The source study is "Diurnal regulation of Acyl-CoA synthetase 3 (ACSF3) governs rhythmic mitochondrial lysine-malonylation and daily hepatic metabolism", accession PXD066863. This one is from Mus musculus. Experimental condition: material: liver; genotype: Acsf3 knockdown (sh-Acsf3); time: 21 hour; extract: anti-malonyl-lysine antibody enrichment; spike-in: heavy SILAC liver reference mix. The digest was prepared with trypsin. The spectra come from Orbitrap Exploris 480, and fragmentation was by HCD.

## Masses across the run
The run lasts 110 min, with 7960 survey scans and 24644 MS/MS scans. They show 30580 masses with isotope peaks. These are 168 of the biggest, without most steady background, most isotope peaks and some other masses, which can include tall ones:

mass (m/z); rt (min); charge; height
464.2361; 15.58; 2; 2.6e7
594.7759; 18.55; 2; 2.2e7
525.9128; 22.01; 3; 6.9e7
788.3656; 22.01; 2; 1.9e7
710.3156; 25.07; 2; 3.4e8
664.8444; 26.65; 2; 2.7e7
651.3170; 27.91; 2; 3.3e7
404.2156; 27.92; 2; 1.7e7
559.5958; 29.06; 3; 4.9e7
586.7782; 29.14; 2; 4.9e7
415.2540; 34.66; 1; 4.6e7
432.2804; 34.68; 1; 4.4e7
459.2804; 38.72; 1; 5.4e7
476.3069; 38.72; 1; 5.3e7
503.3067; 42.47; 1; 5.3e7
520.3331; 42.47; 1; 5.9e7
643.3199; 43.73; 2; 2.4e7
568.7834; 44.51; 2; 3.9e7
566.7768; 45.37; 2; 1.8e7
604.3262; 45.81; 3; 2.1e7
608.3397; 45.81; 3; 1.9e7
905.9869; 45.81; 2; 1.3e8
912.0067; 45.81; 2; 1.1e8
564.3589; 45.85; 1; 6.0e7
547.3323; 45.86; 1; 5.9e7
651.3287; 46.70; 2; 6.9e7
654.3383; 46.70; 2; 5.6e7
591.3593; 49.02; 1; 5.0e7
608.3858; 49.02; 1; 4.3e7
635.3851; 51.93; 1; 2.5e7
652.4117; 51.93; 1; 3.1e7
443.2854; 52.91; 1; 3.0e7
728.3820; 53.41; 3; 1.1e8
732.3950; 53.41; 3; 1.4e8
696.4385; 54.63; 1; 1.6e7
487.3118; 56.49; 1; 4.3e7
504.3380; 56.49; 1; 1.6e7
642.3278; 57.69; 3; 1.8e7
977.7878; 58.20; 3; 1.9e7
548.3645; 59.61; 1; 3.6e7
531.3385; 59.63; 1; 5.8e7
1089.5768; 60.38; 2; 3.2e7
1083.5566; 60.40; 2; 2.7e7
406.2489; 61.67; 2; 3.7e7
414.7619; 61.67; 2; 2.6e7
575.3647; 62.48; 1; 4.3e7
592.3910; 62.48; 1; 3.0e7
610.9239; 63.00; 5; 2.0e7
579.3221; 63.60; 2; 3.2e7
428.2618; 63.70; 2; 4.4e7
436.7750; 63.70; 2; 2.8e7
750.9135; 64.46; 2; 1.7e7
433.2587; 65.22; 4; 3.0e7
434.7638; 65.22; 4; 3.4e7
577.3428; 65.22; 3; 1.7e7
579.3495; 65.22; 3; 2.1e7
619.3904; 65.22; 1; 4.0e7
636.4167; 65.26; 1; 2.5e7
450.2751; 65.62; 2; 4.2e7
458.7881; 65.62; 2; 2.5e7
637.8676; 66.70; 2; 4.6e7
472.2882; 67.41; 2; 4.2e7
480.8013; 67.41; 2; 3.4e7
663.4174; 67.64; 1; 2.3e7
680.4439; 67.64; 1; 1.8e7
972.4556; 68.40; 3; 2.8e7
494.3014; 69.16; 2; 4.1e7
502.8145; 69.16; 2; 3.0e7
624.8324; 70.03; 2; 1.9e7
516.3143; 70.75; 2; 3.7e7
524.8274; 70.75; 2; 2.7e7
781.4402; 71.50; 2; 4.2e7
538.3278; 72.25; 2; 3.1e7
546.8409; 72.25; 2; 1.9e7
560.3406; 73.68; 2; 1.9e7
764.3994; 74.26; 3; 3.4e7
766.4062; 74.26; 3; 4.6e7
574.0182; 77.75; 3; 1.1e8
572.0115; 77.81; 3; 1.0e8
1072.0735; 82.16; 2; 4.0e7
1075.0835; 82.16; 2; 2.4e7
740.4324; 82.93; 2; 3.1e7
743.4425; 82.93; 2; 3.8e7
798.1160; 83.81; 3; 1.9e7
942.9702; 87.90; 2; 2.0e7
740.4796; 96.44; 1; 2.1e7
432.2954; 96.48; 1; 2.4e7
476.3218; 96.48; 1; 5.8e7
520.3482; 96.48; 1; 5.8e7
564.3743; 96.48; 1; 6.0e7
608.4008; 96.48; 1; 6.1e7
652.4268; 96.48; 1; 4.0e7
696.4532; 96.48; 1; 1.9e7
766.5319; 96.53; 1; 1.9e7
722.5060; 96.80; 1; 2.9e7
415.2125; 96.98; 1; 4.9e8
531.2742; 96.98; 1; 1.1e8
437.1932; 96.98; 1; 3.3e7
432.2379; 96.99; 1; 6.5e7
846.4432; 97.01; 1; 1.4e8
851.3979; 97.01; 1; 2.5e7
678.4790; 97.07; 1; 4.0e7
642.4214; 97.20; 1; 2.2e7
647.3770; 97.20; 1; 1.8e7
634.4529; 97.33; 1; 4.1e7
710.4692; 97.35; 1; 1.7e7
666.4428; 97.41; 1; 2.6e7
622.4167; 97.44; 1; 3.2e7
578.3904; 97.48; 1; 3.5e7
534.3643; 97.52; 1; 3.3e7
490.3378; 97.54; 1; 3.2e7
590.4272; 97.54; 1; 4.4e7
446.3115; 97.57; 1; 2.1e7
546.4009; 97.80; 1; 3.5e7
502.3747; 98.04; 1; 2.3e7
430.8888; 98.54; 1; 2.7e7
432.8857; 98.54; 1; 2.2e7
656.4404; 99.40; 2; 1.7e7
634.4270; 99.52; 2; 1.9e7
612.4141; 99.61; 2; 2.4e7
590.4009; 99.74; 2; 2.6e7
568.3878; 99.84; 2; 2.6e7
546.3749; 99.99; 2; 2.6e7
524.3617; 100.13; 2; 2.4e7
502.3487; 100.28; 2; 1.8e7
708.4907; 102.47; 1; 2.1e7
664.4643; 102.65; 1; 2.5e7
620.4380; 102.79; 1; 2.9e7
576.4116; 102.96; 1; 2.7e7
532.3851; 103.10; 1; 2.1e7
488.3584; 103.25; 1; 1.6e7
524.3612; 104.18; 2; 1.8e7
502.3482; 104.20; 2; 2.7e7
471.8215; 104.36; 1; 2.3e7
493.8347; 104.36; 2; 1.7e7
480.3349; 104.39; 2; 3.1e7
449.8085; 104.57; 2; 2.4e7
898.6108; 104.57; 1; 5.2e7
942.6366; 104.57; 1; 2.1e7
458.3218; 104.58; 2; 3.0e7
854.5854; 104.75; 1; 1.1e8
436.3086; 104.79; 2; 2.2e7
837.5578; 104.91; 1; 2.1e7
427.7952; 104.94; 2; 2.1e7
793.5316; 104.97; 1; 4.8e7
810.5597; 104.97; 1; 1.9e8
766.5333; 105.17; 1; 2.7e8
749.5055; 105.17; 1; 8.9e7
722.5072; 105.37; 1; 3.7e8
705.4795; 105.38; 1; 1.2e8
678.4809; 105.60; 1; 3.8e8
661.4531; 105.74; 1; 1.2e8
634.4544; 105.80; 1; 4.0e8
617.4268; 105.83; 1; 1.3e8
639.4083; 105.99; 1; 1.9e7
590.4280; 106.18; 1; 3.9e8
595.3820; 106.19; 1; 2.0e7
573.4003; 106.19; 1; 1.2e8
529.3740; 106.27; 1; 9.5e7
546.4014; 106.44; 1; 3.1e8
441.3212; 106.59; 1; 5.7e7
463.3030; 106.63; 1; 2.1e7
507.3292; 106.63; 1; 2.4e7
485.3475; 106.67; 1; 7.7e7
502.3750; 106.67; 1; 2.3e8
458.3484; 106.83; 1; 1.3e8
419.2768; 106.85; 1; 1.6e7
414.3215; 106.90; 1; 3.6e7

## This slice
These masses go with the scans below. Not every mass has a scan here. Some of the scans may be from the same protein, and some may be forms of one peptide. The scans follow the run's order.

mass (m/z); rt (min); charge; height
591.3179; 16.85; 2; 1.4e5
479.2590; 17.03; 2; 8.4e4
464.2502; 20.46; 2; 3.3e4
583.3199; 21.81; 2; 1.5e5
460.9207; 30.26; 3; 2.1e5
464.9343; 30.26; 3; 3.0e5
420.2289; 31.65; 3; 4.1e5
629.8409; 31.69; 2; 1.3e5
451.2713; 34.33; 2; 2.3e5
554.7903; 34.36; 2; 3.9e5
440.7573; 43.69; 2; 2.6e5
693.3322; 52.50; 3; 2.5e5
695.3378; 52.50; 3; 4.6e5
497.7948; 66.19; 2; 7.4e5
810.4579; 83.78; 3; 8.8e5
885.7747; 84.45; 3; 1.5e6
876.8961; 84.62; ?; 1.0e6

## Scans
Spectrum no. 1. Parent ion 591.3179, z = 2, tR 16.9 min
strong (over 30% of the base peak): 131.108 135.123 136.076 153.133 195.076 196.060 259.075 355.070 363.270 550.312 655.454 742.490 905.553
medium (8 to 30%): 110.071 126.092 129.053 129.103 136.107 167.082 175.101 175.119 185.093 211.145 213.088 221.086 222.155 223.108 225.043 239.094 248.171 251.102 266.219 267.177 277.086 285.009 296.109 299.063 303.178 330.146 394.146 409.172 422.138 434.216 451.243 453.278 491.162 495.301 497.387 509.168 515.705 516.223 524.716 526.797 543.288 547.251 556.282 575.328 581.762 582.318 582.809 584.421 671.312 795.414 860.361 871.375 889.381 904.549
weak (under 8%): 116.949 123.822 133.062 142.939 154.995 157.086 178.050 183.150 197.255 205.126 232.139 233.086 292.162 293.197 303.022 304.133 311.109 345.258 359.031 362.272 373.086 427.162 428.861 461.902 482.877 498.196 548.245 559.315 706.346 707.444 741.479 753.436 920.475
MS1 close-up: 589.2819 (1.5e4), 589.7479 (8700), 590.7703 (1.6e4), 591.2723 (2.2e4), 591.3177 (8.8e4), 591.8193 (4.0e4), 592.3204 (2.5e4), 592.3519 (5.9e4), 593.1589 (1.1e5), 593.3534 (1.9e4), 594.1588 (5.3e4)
Ion assignments: y1-H2O (135.123) | Y immonium (136.076) | y1-NH3 (136.107) | y1 (153.133) | b2-CH4SO (213.088) | b2-H2O (259.075) | y2 (266.219) | b2 (277.086) | y3-H2O (345.258) | y3 (363.270) | internal YSAS (409.172) | b3-H2O (422.138) | y8(2+) (453.278) | y4 (497.387) | b4-H2O (509.168) | y9(2+) (526.797) | p-H2O(2+) (582.318) | p-NH3(2+) (582.809) | y5 (584.421) | y6 (655.454) | y7 (742.490) | y8 (905.553)
Interpretation: EM(ox)YSASK(+6)PLK(+6) [very strong, 99%]
Source protein: Adenosylhomocysteinase (Ahcy, P50247)

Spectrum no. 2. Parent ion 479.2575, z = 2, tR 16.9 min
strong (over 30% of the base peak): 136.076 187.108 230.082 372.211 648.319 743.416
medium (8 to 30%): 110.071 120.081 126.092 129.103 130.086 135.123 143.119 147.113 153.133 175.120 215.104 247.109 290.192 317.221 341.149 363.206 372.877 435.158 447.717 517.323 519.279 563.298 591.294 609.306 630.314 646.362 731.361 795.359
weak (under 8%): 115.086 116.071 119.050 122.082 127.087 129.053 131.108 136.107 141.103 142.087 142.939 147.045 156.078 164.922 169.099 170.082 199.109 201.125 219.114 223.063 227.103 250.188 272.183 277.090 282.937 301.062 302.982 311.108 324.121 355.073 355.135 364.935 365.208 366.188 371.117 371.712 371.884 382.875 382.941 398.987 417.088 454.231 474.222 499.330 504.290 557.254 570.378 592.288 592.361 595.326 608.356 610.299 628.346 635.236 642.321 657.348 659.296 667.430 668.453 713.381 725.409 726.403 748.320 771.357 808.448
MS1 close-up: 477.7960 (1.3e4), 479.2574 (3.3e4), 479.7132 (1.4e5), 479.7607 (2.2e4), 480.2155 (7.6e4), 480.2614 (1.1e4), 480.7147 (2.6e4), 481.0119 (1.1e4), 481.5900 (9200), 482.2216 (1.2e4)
Ion assignments: H immonium (110.071) | y1-H2O (135.123) | y1-NH3 (136.107) | y1 (153.133) | a2 (187.108) | b2 (215.104) | y2-H2O (272.183) | y2 (290.192) | internal PEN (341.149) | y6-H2O(2+) (363.206) | y6(2+) (372.211) | internal PENL (454.231) | y4 (517.323) | internal PENLH (591.294) | y5-H2O (628.346) | y5 (646.362) | y6-H2O (725.409) | y6 (743.416)
Interpretation: DVPENLHK(+6) [very strong, 99%]
Source protein: Endoribonuclease LACTB2 (Lactb2, Q99KR3)

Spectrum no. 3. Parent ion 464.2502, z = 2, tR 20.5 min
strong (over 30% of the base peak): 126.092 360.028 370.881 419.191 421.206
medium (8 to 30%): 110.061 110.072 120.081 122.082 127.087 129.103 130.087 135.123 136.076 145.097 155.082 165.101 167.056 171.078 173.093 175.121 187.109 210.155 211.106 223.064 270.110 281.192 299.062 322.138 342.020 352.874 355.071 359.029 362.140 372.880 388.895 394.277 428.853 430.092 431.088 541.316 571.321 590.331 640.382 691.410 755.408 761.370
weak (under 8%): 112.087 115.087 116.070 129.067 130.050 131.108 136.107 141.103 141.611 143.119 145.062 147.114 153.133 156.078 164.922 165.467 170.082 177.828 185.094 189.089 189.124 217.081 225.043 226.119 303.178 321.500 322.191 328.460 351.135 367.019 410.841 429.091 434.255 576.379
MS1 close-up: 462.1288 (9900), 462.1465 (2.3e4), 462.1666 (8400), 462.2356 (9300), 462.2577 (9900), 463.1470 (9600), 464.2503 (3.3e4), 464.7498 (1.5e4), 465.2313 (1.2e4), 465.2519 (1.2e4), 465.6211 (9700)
Ion assignments: y1-H2O (135.123) | y1-NH3 (136.107) | a2 (145.097) | y1 (153.133) | b2-H2O (155.082) | b2 (173.093) | y2 (210.155) | b3-H2O (270.110) | y3 (281.192) | y4 (394.277) | y5 (541.316) | y6 (640.382) | y7-CH4SO (691.410) | y7 (755.408)
Interpretation: ATDVM(ox)IAGK(+6) [very strong, 99%]
Source protein: Adenosylhomocysteinase (Ahcy, P50247)

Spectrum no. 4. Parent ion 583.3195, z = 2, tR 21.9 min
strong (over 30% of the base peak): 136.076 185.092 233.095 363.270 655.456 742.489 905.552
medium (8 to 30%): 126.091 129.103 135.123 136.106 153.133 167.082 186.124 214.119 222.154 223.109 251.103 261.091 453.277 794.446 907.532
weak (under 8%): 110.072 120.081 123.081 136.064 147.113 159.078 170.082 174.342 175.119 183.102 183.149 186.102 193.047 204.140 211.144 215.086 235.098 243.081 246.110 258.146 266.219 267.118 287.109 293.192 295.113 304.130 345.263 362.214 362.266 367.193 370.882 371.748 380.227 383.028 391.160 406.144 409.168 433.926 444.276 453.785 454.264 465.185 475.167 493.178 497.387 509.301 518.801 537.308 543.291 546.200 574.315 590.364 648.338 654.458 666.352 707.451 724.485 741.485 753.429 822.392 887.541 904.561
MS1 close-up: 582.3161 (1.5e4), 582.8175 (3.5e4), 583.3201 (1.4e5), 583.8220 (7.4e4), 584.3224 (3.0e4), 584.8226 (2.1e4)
Compared with scan 1, the neutral mass is about 16.00 Da lighter. Recurring here: scan 1's y1, y2, y3, y4, y6, y7, y8 and y8(2+). Shifted by that mass, divided by the ion's charge: scan 1's b2 to 261.091, y9(2+) to 518.801.
Ion assignments: y1-H2O (135.123) | Y immonium (136.076) | y1-NH3 (136.106) | y1 (153.133) | internal SA (159.078) | internal PL-CO (183.149) | internal PL (211.144) | internal SK(+6) (222.154) | internal YS-CO (223.109) | a2 (233.095) | b2-H2O (243.081) | internal SAS (246.110) | internal YS (251.103) | b2 (261.091) | y2 (266.219) | internal MY-CO (267.118) | internal ASK(+6) (293.192) | internal MY (295.113) | y3-H2O (345.263) | y3 (363.270) | y7(2+) (371.748) | internal SASK(+6) (380.227) | b3-H2O (406.144) | y8-H2O(2+) (444.276) | y8(2+) (453.277) | b4-H2O (493.178) | y4 (497.387) | y9(2+) (518.801) | p-H2O(2+) (574.315) | y6 (655.456) | y7-H2O (724.485) | y7 (742.489) | y8-H2O (887.541) | y8 (905.552)
Interpretation: EMYSASK(+6)PLK(+6) [very strong, 99%]
Source protein: Adenosylhomocysteinase (Ahcy, P50247)

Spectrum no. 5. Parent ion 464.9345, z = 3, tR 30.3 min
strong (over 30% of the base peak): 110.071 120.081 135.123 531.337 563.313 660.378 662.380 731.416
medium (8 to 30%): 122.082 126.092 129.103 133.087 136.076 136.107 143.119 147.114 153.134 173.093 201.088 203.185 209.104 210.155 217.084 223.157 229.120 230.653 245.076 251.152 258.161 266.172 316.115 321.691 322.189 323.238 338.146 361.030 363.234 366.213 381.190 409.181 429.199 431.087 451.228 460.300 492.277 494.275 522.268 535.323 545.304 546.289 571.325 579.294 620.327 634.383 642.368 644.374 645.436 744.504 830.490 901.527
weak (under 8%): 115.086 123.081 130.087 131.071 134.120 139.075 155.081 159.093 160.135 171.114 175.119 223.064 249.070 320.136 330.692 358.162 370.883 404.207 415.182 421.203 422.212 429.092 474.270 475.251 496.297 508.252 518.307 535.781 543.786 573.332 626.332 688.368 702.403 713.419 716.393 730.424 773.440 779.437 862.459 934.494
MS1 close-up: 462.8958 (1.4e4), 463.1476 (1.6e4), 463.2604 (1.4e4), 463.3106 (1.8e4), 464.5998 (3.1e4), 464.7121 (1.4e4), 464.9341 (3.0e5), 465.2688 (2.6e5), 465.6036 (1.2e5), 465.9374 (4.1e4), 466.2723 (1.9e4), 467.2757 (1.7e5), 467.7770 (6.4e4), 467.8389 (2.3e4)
Ion assignments: H immonium (110.071) | y1-H2O (135.123) | y1-NH3 (136.107) | internal AV-CO (143.119) | y1 (153.134) | internal AV (171.114) | internal EA-CO (173.093) | internal EA (201.088) | internal AH (209.104) | y2 (210.155) | internal DE-CO (217.084) | internal HL-CO (223.157) | internal LD (229.120) | y4(2+) (230.653) | internal DE (245.076) | internal HL (251.152) | y5(2+) (266.172) | internal DEA (316.115) | internal EAH-H2O (320.136) | y6-H2O(2+) (321.691) | internal AHL (322.189) | y3 (323.238) | y6(2+) (330.692) | internal EAH (338.146) | internal LDE (358.162) | b3 (363.234) | y7(2+) (366.213) | internal AEAH (409.181) | internal DEAV (415.182) | internal LDEA (429.199) | internal EAHL (451.228) | y4 (460.300) | b4-H2O (474.270) | b4-NH3 (475.251) | b4 (492.277) | y5 (531.337) | b10(2+) (535.781) | b5-H2O (545.304) | b5-NH3 (546.289) | b5 (563.313) | a6 (634.383) | y6-H2O (642.368) | b6-H2O (644.374) | y6 (660.378) | b6 (662.380) | b7-NH3 (716.393) | y7 (731.416) | y8 (830.490) | b8 (862.459) | y9 (901.527)
Interpretation: K(+6)LDEAVAEAHLGK(+6) [very strong, 99%]
Source protein: Adenosylhomocysteinase (Ahcy, P50247)

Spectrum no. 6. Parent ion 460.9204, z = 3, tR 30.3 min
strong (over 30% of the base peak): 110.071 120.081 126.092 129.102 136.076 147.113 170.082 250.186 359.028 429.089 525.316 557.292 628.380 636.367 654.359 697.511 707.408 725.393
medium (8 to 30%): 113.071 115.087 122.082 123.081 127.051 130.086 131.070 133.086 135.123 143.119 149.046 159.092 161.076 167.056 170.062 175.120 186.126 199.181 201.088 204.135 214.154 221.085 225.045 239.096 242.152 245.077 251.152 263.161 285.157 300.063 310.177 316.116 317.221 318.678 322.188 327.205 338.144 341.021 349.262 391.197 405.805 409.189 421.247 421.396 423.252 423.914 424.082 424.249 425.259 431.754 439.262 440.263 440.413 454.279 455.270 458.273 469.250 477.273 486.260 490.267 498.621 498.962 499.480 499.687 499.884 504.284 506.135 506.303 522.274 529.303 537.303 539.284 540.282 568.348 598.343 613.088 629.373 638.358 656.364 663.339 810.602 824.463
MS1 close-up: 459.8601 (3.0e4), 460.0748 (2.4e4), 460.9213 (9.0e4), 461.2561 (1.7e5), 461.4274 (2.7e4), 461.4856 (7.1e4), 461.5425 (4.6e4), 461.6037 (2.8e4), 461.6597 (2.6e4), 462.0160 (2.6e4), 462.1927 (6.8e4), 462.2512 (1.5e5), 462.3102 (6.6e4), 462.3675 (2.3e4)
Ion assignments: H immonium (110.071) | y1-H2O (129.102) | y1-NH3 (130.086) | y1 (147.113) | y2-H2O (186.126) | y2 (204.135) | internal AVA (242.152) | y5(2+) (263.161) | internal DEA (316.116) | y3 (317.221) | y6-H2O(2+) (318.678) | internal AHL (322.188) | y4 (454.279) | b4 (486.260) | y5 (525.316) | a5 (529.303) | b5-H2O (539.284) | b5 (557.292) | b6-H2O (638.358) | y6 (654.359) | b6 (656.364) | y7 (725.393) | y8 (824.463)
Interpretation: KLDEAVAEAHLGK [very strong, 99%]
Source protein: Adenosylhomocysteinase (Ahcy, P50247)

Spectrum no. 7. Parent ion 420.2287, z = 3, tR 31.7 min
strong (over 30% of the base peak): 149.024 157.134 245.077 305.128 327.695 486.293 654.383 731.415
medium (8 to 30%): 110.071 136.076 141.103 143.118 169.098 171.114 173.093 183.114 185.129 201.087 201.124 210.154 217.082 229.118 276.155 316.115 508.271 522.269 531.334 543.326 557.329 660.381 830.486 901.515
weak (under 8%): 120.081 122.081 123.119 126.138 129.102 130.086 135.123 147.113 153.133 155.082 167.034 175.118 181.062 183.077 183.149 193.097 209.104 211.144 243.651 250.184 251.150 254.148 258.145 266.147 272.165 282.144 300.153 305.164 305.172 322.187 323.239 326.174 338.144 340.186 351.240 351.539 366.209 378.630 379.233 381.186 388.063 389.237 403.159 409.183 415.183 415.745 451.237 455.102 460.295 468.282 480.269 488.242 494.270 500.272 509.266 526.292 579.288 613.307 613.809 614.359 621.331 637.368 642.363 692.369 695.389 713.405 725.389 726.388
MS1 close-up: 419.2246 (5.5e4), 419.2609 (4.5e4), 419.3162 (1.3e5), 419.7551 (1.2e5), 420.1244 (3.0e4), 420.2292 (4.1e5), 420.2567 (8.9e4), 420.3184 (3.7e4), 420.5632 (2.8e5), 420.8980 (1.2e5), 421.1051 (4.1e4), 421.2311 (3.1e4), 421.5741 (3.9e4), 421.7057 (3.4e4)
Compared with scan 5, the neutral mass is about 134.12 Da lighter. Recurring here: scan 5's y3, y4, y5, y6, y7, y7(2+), y8 and y9. Shifted by that mass: scan 5's b3 to 229.118 (b2 here).
Ion assignments: H immonium (110.071) | y1-H2O (135.123) | y1 (153.133) | a2 (201.124) | y2 (210.154) | b2 (229.118) | internal EAV-H2O (282.144) | internal EAV (300.153) | internal DEA (316.115) | internal AHL (322.187) | y3 (323.239) | internal EAH (338.144) | y7(2+) (366.209) | internal AEAH (409.183) | internal DEAV (415.183) | y8(2+) (415.745) | y4 (460.295) | y5 (531.334) | y6-H2O (642.363) | y6 (660.381) | y7-H2O (713.405) | y7 (731.415) | y8 (830.486) | y9 (901.515)
Interpretation: LDEAVAEAHLGK(+6) [very strong, 99%]
Source protein: Adenosylhomocysteinase (Ahcy, P50247)

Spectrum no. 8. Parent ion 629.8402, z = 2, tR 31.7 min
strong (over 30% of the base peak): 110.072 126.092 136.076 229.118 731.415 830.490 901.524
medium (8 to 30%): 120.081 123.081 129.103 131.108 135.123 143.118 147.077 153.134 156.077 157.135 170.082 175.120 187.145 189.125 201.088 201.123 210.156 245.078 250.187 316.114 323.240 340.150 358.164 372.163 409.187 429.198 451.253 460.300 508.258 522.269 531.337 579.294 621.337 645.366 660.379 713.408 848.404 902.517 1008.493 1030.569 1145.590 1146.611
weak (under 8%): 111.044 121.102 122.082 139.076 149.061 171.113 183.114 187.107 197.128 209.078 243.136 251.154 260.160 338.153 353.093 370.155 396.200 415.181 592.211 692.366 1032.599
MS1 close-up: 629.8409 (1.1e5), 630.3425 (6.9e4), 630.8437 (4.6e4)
Same neutral mass as scan 7, at another charge and at about the same time. Shared peaks include that scan's y2, y3, y4, y5, y6, y7, y8 and y9.
Ion assignments: H immonium (110.072) | y1-H2O (135.123) | internal AV-CO (143.118) | y1 (153.134) | internal AV (171.113) | internal EA (201.088) | a2 (201.123) | y2 (210.156) | b2 (229.118) | internal DE (245.078) | internal DEA (316.114) | y3 (323.240) | b3-H2O (340.150) | b3 (358.164) | internal AEAH (409.187) | internal DEAV (415.181) | b4 (429.198) | y4 (460.300) | y5 (531.337) | p-NH3(2+) (621.337) | y6 (660.379) | y7-H2O (713.408) | y7 (731.415) | y8 (830.490) | y9 (901.524) | y10 (1030.569) | y11 (1145.590)
Interpretation: LDEAVAEAHLGK(+6) [very strong, 99%]
Source protein: Adenosylhomocysteinase (Ahcy, P50247)

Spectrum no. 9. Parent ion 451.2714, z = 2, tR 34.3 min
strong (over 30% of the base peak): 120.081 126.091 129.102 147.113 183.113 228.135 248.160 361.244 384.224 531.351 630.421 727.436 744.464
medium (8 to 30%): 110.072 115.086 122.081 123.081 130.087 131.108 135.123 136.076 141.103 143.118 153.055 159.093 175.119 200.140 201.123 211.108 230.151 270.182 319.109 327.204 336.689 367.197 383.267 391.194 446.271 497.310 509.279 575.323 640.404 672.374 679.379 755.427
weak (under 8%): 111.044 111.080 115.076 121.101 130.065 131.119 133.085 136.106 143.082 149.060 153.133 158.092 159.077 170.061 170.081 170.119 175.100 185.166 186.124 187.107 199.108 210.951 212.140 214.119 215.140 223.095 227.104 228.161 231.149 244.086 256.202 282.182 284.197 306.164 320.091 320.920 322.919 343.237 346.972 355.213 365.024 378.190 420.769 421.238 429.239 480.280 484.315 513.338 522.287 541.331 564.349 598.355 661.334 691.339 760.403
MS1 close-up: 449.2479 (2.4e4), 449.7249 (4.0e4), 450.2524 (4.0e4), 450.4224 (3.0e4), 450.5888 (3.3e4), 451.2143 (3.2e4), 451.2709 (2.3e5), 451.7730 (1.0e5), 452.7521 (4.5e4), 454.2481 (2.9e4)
Ion assignments: y1-H2O (129.102) | y1-NH3 (130.087) | y1 (147.113) | a2 (200.140) | b2-NH3 (211.108) | b2 (228.135) | y2-H2O (230.151) | y2 (248.160) | b3 (327.204) | y3-H2O (343.237) | y3 (361.244) | a6 (727.436) | b6 (755.427)
Interpretation: LNVK(mal)LTK [strong, 95%]
Source protein: Adenosylhomocysteinase (Ahcy, P50247)

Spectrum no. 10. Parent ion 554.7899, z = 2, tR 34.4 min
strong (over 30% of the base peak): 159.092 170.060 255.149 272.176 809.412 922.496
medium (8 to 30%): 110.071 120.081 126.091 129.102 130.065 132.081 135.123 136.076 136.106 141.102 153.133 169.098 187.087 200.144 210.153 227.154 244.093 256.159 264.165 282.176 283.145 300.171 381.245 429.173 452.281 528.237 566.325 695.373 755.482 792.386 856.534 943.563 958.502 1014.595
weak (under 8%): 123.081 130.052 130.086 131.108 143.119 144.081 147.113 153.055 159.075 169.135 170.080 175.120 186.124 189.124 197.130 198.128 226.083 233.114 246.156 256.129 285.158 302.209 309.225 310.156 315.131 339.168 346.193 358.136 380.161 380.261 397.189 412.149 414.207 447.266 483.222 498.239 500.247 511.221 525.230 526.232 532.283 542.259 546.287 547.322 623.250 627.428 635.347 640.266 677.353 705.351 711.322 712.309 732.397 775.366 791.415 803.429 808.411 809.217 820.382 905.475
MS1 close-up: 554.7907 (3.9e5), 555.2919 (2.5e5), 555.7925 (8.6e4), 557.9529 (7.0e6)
Ion assignments: y1-H2O (135.123) | y1-NH3 (136.106) | y1 (153.133) | W immonium (159.092) | internal NE-H2O (226.083) | internal NE (244.093) | y2-H2O (264.165) | a2 (272.176) | y2 (282.176) | internal NAV (285.158) | b2 (300.171) | internal ENA (315.131) | internal NEN (358.136) | y3 (381.245) | b3-NH3 (397.189) | internal NENA (429.173) | y4 (452.281) | b4-NH3 (526.232) | y5 (566.325) | y6-H2O (677.353) | y6 (695.373) | y7-NH3 (792.386) | y7 (809.412) | y8-NH3 (905.475) | y8 (922.496)
Interpretation: WLNENAVEK(+6) [very strong, 99%]
Source protein: Adenosylhomocysteinase (Ahcy, P50247)

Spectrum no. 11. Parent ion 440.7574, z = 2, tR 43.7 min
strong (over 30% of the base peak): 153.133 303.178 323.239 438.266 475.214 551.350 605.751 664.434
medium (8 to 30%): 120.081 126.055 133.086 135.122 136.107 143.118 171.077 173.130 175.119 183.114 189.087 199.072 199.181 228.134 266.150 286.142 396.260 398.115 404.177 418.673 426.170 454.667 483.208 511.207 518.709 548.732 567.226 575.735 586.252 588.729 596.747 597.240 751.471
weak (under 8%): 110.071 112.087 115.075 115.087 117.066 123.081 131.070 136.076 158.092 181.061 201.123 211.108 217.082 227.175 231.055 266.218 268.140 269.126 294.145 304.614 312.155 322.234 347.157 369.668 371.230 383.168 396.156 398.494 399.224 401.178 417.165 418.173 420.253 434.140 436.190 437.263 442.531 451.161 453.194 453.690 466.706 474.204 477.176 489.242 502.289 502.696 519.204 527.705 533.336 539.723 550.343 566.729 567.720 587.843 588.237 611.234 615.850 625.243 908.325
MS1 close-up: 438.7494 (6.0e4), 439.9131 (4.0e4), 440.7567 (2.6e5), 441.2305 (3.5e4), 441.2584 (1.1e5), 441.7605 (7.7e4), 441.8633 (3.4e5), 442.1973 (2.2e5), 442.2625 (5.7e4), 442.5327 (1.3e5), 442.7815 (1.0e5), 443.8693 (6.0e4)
Ion assignments: y1-H2O (135.122) | y1-NH3 (136.107) | y1 (153.133) | a2 (189.087) | b2-H2O (199.072) | b2 (217.082) | y2 (266.218) | internal IDG (286.142) | b3-H2O (312.155) | y3 (323.239) | internal LIDG (399.224) | y4-H2O (420.253) | y4 (438.266) | y5-H2O (533.336) | y5 (551.350) | y6 (664.434) | y7 (751.471)
Interpretation: ESLIDGIK(+6) [very strong, 99%]
Source protein: Adenosylhomocysteinase (Ahcy, P50247) (or a close relative)

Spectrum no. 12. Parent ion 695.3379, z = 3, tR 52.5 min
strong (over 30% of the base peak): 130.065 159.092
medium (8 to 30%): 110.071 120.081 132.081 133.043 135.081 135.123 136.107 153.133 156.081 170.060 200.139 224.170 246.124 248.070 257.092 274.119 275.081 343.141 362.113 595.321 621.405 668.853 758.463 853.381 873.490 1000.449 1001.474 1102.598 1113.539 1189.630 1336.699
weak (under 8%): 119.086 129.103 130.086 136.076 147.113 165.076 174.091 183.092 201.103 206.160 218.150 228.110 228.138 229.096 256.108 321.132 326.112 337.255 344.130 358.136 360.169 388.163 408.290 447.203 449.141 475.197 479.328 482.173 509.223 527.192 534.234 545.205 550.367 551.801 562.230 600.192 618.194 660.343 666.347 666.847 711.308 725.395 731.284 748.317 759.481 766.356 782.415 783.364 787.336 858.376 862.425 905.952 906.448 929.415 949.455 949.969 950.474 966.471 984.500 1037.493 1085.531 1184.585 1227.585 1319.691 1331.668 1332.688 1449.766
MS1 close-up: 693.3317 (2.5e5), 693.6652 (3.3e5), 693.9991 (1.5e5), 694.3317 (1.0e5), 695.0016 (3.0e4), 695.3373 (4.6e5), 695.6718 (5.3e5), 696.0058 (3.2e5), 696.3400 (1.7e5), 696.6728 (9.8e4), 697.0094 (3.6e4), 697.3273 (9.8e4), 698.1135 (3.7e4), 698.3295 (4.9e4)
Ion assignments: H immonium (110.071) | F immonium (120.081) | C(cam) immonium (133.043) | y1-H2O (135.123) | y1-NH3 (136.107) | y1 (153.133) | W immonium (159.092) | y2-H2O (206.160) | y2 (224.170) | a2 (246.124) | internal SC(cam) (248.070) | b2-H2O (256.108) | b2 (274.119) | internal C(cam)N (275.081) | y3 (337.255) | b3-H2O (343.141) | internal SC(cam)N (362.113) | internal C(cam)NI (388.163) | y4 (408.290) | internal SC(cam)NI (475.197) | y5 (479.328) | y6 (550.367) | y11(2+) (551.801) | y12(2+) (595.321) | b5-NH3 (618.194) | y7 (621.405) | y13-NH3(2+) (660.343) | y13(2+) (668.853) | y14(2+) (725.395) | b6-NH3 (731.284) | b6 (748.317) | y8 (758.463) | y15(2+) (782.415) | y16(2+) (862.425) | y9 (873.490) | y17(2+) (905.952) | y17(2+) iso1 (906.448) | y18(2+) (949.455) | y11 (1102.598) | y12 (1189.630) | y13 (1336.699)
Interpretation: WSSC(cam)NIFSTQDHAAAAIAK(+6) [very strong, 99%]
Source protein: Adenosylhomocysteinase (Ahcy, P50247)

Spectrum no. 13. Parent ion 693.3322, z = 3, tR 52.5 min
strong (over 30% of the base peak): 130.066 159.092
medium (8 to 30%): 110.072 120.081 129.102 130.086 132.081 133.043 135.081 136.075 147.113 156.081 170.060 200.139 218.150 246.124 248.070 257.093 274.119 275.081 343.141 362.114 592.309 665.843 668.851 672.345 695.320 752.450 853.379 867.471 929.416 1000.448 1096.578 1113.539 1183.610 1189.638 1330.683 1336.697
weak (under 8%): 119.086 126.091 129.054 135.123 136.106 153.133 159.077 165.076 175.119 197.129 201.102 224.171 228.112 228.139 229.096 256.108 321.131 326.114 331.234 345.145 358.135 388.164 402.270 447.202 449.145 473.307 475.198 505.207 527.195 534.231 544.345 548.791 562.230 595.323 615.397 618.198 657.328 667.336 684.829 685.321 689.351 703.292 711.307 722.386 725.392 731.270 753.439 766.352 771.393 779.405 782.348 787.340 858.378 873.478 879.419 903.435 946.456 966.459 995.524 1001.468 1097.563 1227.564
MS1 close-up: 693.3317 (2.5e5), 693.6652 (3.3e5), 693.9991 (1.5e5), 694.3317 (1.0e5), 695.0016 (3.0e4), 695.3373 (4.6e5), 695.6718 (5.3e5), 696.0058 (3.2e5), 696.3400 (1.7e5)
Relative to scan 12, this peptide measures about 6.02 Da lighter. The peaks in common include that scan's b2. Moved by the same mass: that scan's y1 to 147.113, y2 to 218.150, y3 to 331.234, y4 to 402.270, y5 to 473.307.
Ion assignments: H immonium (110.072) | F immonium (120.081) | y1-H2O (129.102) | y1-NH3 (130.086) | C(cam) immonium (133.043) | y1 (147.113) | W immonium (159.092) | y2-H2O (200.139) | y2 (218.150) | a2 (246.124) | internal SC(cam) (248.070) | b2-H2O (256.108) | b2 (274.119) | internal C(cam)N (275.081) | y3 (331.234) | b3-H2O (343.141) | internal SC(cam)N (362.114) | internal C(cam)NI (388.164) | y4 (402.270) | internal SSC(cam)N (449.145) | y5 (473.307) | internal SC(cam)NI (475.198) | y6 (544.345) | y11(2+) (548.791) | y12(2+) (592.309) | b5-NH3 (618.198) | y13-NH3(2+) (657.328) | y13(2+) (665.843) | y14(2+) (722.386) | y8 (752.450) | y15(2+) (779.405) | y9 (867.471) | y18(2+) (946.456) | y10 (995.524) | y11 (1096.578) | y12 (1183.610) | y13 (1330.683)
Interpretation: WSSC(cam)NIFSTQDHAAAAIAK [very strong, 99%]
Source protein: Adenosylhomocysteinase (Ahcy, P50247)

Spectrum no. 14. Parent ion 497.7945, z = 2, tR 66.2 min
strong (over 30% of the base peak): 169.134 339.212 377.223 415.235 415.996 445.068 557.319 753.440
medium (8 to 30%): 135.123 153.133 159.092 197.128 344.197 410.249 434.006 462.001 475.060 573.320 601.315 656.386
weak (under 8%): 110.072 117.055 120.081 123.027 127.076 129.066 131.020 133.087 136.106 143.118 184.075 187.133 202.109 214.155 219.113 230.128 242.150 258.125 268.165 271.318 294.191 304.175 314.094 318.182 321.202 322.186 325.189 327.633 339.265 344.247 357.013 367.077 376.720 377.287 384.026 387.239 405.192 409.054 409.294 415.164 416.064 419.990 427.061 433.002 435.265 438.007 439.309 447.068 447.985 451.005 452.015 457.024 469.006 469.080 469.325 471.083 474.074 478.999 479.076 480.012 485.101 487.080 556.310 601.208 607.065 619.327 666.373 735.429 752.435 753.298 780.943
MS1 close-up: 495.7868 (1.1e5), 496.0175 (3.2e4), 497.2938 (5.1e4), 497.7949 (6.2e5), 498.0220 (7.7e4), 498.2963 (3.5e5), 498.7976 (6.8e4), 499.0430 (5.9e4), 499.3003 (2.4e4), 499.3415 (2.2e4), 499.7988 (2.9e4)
Ion assignments: F immonium (120.081) | b2 (129.066) | y1-H2O (135.123) | y1-NH3 (136.106) | y1 (153.133) | W immonium (159.092) | internal PV-CO (169.134) | internal PV (197.128) | a3 (214.155) | internal FA (219.113) | internal AW-CO (230.128) | b3 (242.150) | internal AW (258.125) | internal GIP (268.165) | internal VFA (318.182) | y2-H2O (321.202) | y2-NH3 (322.186) | y2 (339.212) | internal PVF (344.197) | y6(2+) (377.223) | internal FAW (405.192) | y3 (410.249) | internal PVFA (415.235) | y4 (557.319) | internal PVFAW (601.315) | y6 (753.440)
Interpretation: AGIPVFAWK(+6) [very strong, 99%]
Source protein: Adenosylhomocysteinase (Ahcy, P50247)

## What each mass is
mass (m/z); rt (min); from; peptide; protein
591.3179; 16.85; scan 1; EM(ox)YSASK(+6)PLK(+6); Ahcy
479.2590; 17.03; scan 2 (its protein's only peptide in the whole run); DVPENLHK(+6); Lactb2 (rests on one peptide)
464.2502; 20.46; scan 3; ATDVM(ox)IAGK(+6); Ahcy
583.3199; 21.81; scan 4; EMYSASK(+6)PLK(+6); Ahcy
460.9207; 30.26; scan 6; KLDEAVAEAHLGK; Ahcy
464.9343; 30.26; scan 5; K(+6)LDEAVAEAHLGK(+6); Ahcy
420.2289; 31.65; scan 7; LDEAVAEAHLGK(+6); Ahcy
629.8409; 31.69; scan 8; LDEAVAEAHLGK(+6); Ahcy
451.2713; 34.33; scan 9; LNVK(mal)LTK; Ahcy
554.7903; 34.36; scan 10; WLNENAVEK(+6); Ahcy
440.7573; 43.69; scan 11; ESLIDGIK(+6); Ahcy (or a close relative)
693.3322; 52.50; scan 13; WSSC(cam)NIFSTQDHAAAAIAK; Ahcy
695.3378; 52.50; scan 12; WSSC(cam)NIFSTQDHAAAAIAK(+6); Ahcy
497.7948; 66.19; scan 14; AGIPVFAWK(+6); Ahcy
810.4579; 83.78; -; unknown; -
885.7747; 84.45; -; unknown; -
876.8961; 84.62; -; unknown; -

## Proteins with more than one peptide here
- Scans 1, 3, 4, 5, 6, 7, 8, 9, 10, 11, 12, 13 and 14: 9 peptides of Adenosylhomocysteinase (Ahcy, P50247). These scans cover residues 37-46, 76-103, 197-204, 206-214, 310-318 and 389-408 of its 432 residues. 1 of the peptides could also come from a close relative.